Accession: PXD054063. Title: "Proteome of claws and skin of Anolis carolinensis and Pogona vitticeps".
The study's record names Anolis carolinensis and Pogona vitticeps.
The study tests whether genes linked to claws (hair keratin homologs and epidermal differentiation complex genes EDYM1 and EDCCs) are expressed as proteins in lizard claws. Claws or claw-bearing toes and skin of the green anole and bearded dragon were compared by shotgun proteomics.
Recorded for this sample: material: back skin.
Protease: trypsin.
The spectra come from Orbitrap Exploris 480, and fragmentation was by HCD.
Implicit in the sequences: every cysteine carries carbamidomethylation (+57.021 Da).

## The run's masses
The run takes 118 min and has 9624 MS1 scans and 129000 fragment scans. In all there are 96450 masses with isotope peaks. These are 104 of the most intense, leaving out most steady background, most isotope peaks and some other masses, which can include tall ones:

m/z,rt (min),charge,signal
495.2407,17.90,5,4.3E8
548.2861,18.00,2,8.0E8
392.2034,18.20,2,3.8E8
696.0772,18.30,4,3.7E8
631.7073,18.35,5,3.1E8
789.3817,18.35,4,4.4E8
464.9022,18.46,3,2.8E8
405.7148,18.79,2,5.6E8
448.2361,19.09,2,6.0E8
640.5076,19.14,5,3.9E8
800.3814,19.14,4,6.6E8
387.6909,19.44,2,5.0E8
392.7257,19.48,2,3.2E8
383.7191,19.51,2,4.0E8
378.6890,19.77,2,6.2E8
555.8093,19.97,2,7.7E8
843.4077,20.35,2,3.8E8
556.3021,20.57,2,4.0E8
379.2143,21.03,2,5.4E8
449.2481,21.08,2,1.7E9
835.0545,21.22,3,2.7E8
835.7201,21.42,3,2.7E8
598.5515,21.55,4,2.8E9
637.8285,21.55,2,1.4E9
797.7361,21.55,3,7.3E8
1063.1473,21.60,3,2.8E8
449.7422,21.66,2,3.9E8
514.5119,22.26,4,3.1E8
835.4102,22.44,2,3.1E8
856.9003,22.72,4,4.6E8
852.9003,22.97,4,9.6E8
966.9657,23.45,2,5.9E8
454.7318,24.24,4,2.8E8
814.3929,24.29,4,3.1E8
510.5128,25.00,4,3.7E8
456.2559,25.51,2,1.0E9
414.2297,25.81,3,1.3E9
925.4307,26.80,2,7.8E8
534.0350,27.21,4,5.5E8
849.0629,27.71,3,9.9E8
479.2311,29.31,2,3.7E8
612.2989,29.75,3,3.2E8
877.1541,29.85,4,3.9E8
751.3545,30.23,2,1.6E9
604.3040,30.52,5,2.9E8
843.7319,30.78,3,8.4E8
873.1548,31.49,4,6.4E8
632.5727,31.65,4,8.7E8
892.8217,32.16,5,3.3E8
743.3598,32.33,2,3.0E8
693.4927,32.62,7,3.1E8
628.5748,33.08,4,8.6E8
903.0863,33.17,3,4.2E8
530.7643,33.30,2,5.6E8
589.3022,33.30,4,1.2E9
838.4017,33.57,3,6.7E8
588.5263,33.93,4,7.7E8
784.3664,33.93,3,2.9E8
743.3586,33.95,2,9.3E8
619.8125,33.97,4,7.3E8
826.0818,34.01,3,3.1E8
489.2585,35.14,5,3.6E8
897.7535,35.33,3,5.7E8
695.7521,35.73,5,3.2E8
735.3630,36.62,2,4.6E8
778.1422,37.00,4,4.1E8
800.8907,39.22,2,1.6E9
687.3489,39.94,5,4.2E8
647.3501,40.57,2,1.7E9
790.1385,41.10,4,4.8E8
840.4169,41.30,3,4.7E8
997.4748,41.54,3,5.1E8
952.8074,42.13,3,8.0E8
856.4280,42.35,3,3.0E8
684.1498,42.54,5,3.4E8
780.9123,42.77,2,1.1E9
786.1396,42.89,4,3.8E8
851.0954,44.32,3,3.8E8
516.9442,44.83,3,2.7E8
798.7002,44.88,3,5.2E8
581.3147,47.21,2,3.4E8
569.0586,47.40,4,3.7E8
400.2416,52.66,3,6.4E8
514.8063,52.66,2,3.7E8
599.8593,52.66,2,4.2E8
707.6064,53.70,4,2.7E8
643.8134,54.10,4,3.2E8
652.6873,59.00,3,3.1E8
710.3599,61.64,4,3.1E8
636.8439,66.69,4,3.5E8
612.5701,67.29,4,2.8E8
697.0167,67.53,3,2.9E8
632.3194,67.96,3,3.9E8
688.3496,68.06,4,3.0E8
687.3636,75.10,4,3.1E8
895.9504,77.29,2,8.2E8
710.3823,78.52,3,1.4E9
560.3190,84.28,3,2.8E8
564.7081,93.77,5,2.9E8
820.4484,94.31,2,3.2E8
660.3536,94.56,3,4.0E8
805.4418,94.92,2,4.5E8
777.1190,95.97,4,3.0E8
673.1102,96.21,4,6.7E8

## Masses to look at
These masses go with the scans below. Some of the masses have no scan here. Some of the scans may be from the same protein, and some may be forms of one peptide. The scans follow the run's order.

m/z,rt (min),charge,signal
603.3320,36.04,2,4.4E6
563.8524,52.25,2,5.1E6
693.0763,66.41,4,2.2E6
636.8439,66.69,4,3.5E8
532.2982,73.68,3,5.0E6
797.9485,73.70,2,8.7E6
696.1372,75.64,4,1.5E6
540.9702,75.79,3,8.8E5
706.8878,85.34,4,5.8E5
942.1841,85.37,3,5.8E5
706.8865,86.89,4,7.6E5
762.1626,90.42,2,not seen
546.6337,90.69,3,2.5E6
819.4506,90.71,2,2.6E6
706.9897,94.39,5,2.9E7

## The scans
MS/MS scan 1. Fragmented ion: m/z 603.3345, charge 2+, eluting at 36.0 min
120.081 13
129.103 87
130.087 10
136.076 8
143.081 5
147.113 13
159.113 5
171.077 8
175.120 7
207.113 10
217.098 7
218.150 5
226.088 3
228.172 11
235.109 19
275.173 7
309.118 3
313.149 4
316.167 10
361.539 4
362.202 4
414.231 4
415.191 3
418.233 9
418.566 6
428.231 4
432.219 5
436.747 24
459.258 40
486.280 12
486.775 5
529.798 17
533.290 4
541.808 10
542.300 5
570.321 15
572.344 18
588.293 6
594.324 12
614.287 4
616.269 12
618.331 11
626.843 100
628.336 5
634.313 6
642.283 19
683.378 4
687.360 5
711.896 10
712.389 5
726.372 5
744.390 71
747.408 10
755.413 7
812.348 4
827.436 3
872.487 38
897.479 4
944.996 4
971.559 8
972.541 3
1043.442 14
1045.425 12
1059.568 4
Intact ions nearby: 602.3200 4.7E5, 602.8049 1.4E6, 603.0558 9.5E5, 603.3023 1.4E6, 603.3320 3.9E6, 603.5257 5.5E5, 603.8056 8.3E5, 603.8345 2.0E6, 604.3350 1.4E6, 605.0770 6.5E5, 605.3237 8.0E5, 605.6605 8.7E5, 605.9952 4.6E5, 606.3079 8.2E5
Peak labels: [(129.103, "y1-H2O"), (744.390, "y8"), (459.258, "y5"), (872.487, "y9"), (436.747, "y9++"), (235.109, "b2"), (572.344, "y6"), (529.798, "y11++"), (120.081, "imm(F)"), (147.113, "y1"), (486.280, "y10++"), (594.324, "precursor-H2O++"), (228.172, "VK internal"), (130.087, "y1-NH3"), (316.167, "b3-H2O"), (747.408, "b7"), (207.113, "a2"), (971.559, "y10"), (275.173, "y3"), (217.098, "b2-H2O"), (634.313, "b6"), (687.360, "y7"), (218.150, "y2"), (726.372, "y8-H2O"), (428.231, "y9-NH3++"), (313.149, "PSGA internal"), (362.202, "y4"), (827.436, "b8-NH3")]
Suggested sequence: FSVKGDIPSGAK
Confidence in the match: 0.99

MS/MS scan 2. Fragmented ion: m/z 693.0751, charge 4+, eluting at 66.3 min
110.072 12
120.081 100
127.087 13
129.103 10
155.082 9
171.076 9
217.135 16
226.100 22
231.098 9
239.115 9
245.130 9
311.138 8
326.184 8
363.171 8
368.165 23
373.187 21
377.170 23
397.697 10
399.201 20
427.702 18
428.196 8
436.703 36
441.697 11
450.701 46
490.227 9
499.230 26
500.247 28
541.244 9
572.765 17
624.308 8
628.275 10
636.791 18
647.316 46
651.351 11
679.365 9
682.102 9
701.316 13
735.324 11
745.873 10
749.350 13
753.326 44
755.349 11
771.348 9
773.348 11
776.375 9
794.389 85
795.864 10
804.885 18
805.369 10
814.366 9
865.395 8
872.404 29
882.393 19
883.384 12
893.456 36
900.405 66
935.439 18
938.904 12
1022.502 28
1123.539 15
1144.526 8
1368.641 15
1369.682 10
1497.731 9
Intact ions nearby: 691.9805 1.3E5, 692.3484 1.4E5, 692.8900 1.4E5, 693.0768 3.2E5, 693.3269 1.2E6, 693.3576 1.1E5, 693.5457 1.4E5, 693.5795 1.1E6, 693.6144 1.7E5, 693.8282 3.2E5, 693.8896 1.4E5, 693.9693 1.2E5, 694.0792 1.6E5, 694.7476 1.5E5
Peak labels: [(120.081, "imm(F)"), (794.389, "y6"), (900.405, "b7"), (647.316, "y5"), (450.701, "b7++"), (753.326, "b6"), (893.456, "y7"), (872.404, "a7"), (1022.502, "y8"), (500.247, "y4"), (499.230, "b8++"), (368.165, "b6-H2O++"), (377.170, "b6++"), (373.187, "RES internal"), (399.201, "y3"), (882.393, "b7-H2O"), (636.791, "b10++"), (935.439, "y16++"), (572.765, "b9++"), (217.135, "FP-CO internal"), (1123.539, "y9"), (1368.641, "y12"), (749.350, "y13++"), (701.316, "b11++"), (883.384, "b7-NH3"), (938.904, "b16++"), (110.072, "imm(H)"), (773.348, "b13++"), (441.697, "b7-H2O++"), (735.324, "b6-H2O"), (129.103, "y1-H2O"), (628.275, "b10-NH3++"), (397.697, "y6++"), (245.130, "FP internal"), (231.098, "TE internal"), (776.375, "y6-H2O"), (490.227, "b8-H2O++"), (239.115, "a2"), (865.395, "b15-H2O++"), (1144.526, "b9"), (311.138, "b5-H2O++")]
Suggested sequence: EHRESNFPFQEGSTTEVFFTHDK
Confidence in the match: 0.99

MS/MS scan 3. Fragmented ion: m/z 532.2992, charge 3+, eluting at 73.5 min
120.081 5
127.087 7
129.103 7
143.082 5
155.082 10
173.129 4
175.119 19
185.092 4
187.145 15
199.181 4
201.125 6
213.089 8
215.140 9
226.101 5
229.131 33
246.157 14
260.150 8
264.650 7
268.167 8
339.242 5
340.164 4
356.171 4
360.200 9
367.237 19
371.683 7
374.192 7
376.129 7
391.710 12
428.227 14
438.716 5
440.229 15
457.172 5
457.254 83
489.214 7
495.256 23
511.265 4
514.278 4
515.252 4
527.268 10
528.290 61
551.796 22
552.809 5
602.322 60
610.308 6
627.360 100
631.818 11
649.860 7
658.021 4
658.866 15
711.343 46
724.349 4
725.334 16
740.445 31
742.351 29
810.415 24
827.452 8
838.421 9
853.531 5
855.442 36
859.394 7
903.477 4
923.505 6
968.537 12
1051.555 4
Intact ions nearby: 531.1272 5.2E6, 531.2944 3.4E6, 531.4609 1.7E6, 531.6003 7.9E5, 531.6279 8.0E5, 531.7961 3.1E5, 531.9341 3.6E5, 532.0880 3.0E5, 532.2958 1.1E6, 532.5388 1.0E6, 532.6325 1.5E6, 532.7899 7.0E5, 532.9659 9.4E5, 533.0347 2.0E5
Peak labels: [(627.360, "y6"), (457.254, "y4"), (528.290, "y5"), (855.442, "b8"), (229.131, "y4++"), (740.445, "y7"), (742.351, "b7"), (367.237, "b4"), (175.119, "y1"), (725.334, "b7-NH3"), (440.229, "y4-NH3"), (968.537, "b9"), (527.268, "b5"), (155.082, "b2"), (838.421, "b8-NH3"), (360.200, "y3"), (827.452, "a8"), (268.167, "b3"), (127.087, "a2"), (264.650, "y5++"), (376.129, "CTN internal"), (489.214, "CTNL internal"), (610.308, "b6-H2O"), (853.531, "y8"), (339.242, "a4"), (511.265, "y5-NH3"), (724.349, "b7-H2O")]
Suggested sequence: PGIVCTNLLVAPGQR
Confidence in the match: 0.99

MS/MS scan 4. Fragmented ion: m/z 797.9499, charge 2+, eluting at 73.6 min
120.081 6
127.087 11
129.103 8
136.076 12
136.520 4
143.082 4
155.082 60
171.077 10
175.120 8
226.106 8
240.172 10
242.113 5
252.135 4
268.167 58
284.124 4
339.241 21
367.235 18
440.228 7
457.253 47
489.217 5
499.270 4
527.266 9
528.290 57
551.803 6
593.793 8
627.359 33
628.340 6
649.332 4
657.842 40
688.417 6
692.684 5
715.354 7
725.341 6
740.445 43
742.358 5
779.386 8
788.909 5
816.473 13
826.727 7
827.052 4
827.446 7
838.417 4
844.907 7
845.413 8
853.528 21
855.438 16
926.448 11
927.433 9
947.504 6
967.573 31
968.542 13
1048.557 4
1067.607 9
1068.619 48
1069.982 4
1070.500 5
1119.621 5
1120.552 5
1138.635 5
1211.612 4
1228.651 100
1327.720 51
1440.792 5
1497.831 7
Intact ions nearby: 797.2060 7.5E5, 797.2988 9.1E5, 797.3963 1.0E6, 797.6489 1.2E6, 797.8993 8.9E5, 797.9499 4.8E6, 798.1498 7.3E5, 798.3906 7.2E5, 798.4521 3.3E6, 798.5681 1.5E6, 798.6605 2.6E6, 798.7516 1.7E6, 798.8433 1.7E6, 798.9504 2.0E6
The same neutral mass as scan 3, in a different charge state and at about the same time. Recurring here: scan 3's b7, b8, y1, y4, y5, y6, y7 and y8.
Peak labels: [(1228.651, "y11"), (155.082, "b2"), (268.167, "b3"), (528.290, "y5"), (1327.720, "y12"), (1068.619, "y10"), (457.253, "y4"), (740.445, "y7"), (627.359, "y6"), (967.573, "y9"), (339.241, "a4"), (853.528, "y8"), (367.235, "b4"), (855.438, "b8"), (127.087, "a2"), (240.172, "a3"), (527.266, "b5"), (175.120, "y1"), (440.228, "y4-NH3"), (1497.831, "y14"), (827.446, "a8"), (489.217, "CTNL internal"), (1138.635, "b11"), (742.358, "b7"), (1440.792, "y13"), (499.270, "a5"), (838.417, "b8-NH3")]
Suggested sequence: PGIVCTNLLVAPGQR
Confidence in the match: 0.90

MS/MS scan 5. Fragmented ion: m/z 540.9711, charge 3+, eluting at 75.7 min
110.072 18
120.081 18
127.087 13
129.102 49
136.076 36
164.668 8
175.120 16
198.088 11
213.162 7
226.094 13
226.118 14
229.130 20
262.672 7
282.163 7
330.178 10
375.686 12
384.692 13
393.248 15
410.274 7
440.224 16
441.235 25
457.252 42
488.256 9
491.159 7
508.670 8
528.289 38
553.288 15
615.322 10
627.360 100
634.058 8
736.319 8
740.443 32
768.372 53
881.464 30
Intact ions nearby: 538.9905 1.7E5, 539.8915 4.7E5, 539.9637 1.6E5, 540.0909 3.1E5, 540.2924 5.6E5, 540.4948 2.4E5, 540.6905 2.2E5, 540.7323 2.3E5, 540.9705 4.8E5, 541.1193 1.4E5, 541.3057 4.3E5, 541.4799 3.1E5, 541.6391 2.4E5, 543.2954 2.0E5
Relative to scan 4, this peptide measures about 26.01 Da heavier. Shared peaks include that scan's y1, y4, y5, y6 and y7. Moved by the same mass: scan 4's b4 to 393.248, b7 to 768.372, b8 to 881.464.
Peak labels: [(627.360, "y6"), (768.372, "b7"), (457.252, "y4"), (528.289, "y5"), (740.443, "y7"), (881.464, "b8"), (229.130, "y4++"), (175.120, "y1"), (440.224, "y4-NH3"), (553.288, "b5"), (393.248, "b4"), (226.118, "APG internal"), (213.162, "IV internal")]
Suggested sequence: (+26)-PGIVCTNLLVAPGQR
Confidence in the match: 0.80

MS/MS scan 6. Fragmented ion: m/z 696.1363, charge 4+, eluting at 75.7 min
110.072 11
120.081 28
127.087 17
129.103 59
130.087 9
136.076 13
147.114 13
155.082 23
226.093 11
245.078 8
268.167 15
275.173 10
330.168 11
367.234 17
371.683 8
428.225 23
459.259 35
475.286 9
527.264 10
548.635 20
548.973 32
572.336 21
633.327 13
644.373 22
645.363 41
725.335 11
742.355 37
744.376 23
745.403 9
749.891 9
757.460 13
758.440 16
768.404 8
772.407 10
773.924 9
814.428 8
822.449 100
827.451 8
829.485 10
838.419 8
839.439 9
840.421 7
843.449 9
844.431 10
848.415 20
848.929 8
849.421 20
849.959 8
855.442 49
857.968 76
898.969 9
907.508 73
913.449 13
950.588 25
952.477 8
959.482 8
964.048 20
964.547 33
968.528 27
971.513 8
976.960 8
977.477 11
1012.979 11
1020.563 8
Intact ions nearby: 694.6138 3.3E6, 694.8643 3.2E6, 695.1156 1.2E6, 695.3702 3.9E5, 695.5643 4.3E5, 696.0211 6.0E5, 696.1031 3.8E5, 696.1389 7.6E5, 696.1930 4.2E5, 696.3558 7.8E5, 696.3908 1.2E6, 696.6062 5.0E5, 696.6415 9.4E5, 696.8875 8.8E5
Relative to scan 4, this peptide measures about 1186.63 Da heavier. Shared peaks include that scan's b2, b3, b4, b5, b7 and b8.
Peak labels: [(822.449, "y16++"), (857.968, "y17++"), (907.508, "y18++"), (129.103, "y1-H2O"), (855.442, "b8"), (742.355, "b7"), (459.259, "y5"), (964.547, "y19++ iso1"), (548.973, "y16+++ iso1"), (120.081, "imm(F)"), (968.528, "b9"), (155.082, "b2"), (572.336, "y6"), (548.635, "y16+++"), (964.048, "y19++"), (127.087, "a2"), (367.234, "b4"), (268.167, "b3"), (147.114, "y1"), (725.335, "b7-NH3"), (275.173, "y3"), (527.264, "b5"), (745.403, "y14++"), (130.087, "y1-NH3"), (773.924, "y15++"), (838.419, "b8-NH3"), (827.451, "a8")]
Suggested sequence: PGIVCTNLLVAPGQRFSVKGDIPSGAK
Confidence in the match: 0.99

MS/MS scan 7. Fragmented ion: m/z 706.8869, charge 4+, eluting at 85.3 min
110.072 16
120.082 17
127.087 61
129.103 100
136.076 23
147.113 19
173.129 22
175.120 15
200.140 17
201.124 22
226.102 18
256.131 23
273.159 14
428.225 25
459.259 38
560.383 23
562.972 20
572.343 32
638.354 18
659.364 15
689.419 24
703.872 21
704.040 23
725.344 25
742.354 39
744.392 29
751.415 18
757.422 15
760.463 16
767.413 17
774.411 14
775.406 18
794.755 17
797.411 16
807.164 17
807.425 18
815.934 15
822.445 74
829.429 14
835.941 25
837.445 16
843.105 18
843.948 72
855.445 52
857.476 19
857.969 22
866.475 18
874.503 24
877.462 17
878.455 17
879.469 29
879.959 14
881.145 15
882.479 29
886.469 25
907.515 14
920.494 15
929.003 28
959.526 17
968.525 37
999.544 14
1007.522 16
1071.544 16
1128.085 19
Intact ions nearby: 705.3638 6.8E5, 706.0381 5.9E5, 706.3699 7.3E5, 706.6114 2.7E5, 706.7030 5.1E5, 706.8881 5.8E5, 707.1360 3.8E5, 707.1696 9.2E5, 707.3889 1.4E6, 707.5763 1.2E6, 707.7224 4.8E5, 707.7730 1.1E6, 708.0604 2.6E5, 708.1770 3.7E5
Peak labels: [(129.103, "y1-H2O"), (843.948, "y16++"), (127.087, "a2"), (855.445, "b8"), (742.354, "b7"), (459.259, "y5"), (968.525, "b9"), (572.343, "y6"), (879.469, "y17++"), (744.392, "y8"), (929.003, "y18++"), (201.124, "y2-NH3"), (562.972, "y16+++"), (147.113, "y1"), (200.140, "y2-H2O"), (120.082, "imm(F)"), (920.494, "y18-NH3++")]
Suggested sequence: PGIVCTNLLVAPGQRFSVK(carb)GDIPSGAK
Confidence in the match: 0.35

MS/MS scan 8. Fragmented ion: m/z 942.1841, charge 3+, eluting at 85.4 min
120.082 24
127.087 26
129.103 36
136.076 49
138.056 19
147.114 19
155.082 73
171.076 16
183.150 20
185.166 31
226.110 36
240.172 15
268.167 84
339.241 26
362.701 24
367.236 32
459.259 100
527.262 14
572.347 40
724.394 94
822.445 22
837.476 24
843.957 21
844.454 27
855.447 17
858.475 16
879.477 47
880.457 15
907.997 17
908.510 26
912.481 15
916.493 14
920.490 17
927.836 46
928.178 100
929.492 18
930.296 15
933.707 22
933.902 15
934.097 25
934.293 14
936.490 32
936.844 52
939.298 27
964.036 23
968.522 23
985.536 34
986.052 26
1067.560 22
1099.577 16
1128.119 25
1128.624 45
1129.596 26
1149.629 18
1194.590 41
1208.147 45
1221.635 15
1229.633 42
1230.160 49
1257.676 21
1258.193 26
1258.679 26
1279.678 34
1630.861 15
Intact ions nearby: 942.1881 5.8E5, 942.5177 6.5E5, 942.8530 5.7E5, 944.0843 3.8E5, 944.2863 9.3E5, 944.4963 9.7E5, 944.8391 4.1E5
Peak labels: no ion series assigned
Suggested sequence: no confident match

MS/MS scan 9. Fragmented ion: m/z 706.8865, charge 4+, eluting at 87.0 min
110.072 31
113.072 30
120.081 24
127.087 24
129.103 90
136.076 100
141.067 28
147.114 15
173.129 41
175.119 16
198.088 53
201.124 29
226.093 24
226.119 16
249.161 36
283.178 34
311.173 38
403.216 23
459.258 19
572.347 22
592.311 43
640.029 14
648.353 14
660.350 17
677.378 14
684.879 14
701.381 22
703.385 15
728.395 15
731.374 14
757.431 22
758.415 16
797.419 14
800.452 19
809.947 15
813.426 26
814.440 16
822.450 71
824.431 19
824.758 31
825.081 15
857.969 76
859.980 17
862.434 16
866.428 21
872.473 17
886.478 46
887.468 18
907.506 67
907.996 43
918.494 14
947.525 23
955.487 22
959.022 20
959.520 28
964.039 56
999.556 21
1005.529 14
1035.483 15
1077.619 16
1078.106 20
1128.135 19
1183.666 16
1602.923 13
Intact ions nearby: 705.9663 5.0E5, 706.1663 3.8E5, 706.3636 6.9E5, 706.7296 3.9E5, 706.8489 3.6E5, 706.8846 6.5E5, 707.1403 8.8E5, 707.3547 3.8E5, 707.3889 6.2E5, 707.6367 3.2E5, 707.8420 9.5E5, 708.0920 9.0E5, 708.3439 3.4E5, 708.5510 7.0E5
Compared with scan 6, this peptide measures about 43.00 Da heavier. Shared peaks include that scan's y1, y5, y6, y16++, y17++, y18++ and y19++. Moved by the same mass: scan 6's b2 to 198.088, b3 to 311.173.
Peak labels: [(129.103, "y1-H2O"), (857.969, "y17++"), (822.450, "y16++"), (907.506, "y18++"), (964.039, "y19++"), (198.088, "b2"), (311.173, "b3"), (283.178, "a3"), (113.072, "a1"), (201.124, "y2-NH3"), (141.067, "b1"), (120.081, "imm(F)"), (572.347, "y6"), (1128.135, "y22++"), (459.258, "y5"), (226.119, "APG internal"), (1077.619, "y21++"), (147.114, "y1"), (918.494, "b17-H2O++")]
Suggested sequence: (carb)-PGIVCTNLLVAPGQRFSVKGDIPSGAK
Confidence in the match: 0.75

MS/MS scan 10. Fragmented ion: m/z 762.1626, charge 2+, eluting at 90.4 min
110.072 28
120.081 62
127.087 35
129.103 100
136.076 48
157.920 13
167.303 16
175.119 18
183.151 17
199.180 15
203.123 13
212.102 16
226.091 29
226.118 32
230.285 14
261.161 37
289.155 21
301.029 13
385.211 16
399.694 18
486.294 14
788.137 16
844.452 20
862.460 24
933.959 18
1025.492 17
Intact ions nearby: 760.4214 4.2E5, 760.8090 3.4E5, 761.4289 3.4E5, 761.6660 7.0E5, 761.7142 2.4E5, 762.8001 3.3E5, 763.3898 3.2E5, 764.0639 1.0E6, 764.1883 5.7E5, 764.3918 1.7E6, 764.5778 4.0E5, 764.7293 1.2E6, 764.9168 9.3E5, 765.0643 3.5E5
Peak labels: no ion series assigned
Suggested sequence: not identified

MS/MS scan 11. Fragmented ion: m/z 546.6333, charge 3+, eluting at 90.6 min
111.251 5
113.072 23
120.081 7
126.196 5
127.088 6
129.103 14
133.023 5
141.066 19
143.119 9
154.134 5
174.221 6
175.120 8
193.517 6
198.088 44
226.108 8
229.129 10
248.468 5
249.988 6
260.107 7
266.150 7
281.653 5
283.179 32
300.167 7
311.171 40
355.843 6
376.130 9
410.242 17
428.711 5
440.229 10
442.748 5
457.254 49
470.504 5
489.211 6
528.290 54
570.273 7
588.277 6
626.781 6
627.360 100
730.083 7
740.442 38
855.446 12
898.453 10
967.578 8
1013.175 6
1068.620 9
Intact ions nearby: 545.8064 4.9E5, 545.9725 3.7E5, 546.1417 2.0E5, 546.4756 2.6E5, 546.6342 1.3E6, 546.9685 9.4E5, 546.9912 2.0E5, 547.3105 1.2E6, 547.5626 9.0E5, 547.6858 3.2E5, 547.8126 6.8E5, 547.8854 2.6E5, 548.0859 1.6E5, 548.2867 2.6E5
Relative to scan 4, this peptide measures about 42.99 Da heavier. The peaks in common include that scan's y1, y4, y5, y6, y7, y9 and y10. Moved by the same mass: that scan's b5 to 570.273.
Peak labels: [(627.360, "y6"), (528.290, "y5"), (457.254, "y4"), (198.088, "b2"), (311.171, "b3"), (740.442, "y7"), (283.179, "a3"), (113.072, "a1"), (141.066, "b1"), (410.242, "b4"), (229.129, "y4++"), (440.229, "y4-NH3"), (898.453, "b8"), (1068.620, "y10"), (376.130, "CTN internal"), (967.578, "y9"), (175.120, "y1"), (570.273, "b5"), (260.107, "VC internal"), (489.211, "CTNL internal")]
Suggested sequence: (carb)-PGIVCTNLLVAPGQR
Confidence in the match: 0.85

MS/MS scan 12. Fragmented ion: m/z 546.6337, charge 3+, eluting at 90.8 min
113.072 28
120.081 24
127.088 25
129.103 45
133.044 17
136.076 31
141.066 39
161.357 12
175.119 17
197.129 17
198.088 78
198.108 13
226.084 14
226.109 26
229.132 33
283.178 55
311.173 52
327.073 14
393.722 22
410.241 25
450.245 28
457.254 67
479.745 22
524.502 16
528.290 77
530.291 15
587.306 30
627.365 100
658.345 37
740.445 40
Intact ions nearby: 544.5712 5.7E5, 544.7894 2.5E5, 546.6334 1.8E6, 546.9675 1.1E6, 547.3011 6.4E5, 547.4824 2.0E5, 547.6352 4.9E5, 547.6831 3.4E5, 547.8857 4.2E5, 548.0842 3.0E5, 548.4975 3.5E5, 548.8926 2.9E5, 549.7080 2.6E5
Same precursor as scan 11 and at about the same time. The peaks in common include scan 11's b3, b4, y1, y4, y4++, y5, y6 and y7.
Peak labels: [(627.365, "y6"), (198.088, "b2"), (528.290, "y5"), (457.254, "y4"), (283.178, "a3"), (311.173, "b3"), (740.445, "y7"), (141.066, "b1"), (229.132, "y4++"), (113.072, "a1"), (410.241, "b4"), (175.119, "y1"), (133.044, "imm(C(cam))")]
Suggested sequence: (carb)-PGIVCTNLLVAPGQR
Confidence in the match: 0.85

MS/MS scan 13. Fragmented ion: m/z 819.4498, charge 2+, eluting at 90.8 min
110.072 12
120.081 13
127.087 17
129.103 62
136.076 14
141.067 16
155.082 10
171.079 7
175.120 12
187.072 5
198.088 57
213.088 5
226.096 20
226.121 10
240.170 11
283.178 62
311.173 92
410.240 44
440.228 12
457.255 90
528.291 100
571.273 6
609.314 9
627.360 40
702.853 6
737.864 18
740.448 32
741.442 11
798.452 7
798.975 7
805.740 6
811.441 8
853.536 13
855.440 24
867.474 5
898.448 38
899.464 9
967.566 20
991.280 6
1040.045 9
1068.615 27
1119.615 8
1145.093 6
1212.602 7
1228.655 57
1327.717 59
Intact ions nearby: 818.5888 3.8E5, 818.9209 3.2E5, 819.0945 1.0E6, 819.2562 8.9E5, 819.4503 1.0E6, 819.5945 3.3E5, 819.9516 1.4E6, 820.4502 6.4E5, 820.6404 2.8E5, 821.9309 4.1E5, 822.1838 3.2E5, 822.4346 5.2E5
Same neutral mass as scan 12, at another charge and at about the same time. The peaks in common include that scan's b2, b3, b4, y1, y4, y5, y6 and y7.
Peak labels: [(528.291, "y5"), (311.173, "b3"), (457.255, "y4"), (283.178, "a3"), (1327.717, "y12"), (1228.655, "y11"), (198.088, "b2"), (410.240, "b4"), (627.360, "y6"), (898.448, "b8"), (740.448, "y7"), (1068.615, "y10"), (967.566, "y9"), (127.087, "PG-CO internal"), (141.067, "b1"), (853.536, "y8"), (175.120, "y1"), (440.228, "y4-NH3"), (226.121, "APG internal"), (155.082, "PG internal")]
Suggested sequence: (carb)-PGIVCTNLLVAPGQR
Confidence in the match: 0.90

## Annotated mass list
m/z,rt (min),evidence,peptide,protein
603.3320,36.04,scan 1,FSVKGDIPSGAK,LGALS1
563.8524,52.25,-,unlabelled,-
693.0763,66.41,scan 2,EHRESNFPFQEGSTTEVFFTHDK,LGALS1
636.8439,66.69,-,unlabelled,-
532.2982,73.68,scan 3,PGIVCTNLLVAPGQR,LGALS1
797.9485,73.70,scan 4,PGIVCTNLLVAPGQR,LGALS1
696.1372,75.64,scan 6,PGIVCTNLLVAPGQRFSVKGDIPSGAK,LGALS1
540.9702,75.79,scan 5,(+26)-PGIVCTNLLVAPGQR (uncertain),"LGALS1, if the peptide is right"
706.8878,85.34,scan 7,PGIVCTNLLVAPGQRFSVK(carb)GDIPSGAK (only a guess),"LGALS1, if the peptide is right"
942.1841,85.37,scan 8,unlabelled,-
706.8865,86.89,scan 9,(carb)-PGIVCTNLLVAPGQRFSVKGDIPSGAK (uncertain),"LGALS1, if the peptide is right"
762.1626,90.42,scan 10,unlabelled,-
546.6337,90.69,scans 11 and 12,(carb)-PGIVCTNLLVAPGQR,LGALS1
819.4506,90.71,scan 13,(carb)-PGIVCTNLLVAPGQR,LGALS1
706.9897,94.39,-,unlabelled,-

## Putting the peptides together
- Scans 1, 2, 3, 4, 6, 11, 12 and 13: 4 peptides of Galectin (LGALS1, A0A6J0T442). These scans cover residues 2-28 and 71-93 of its 134 residues. Scans 5, 7 and 9 may belong here too.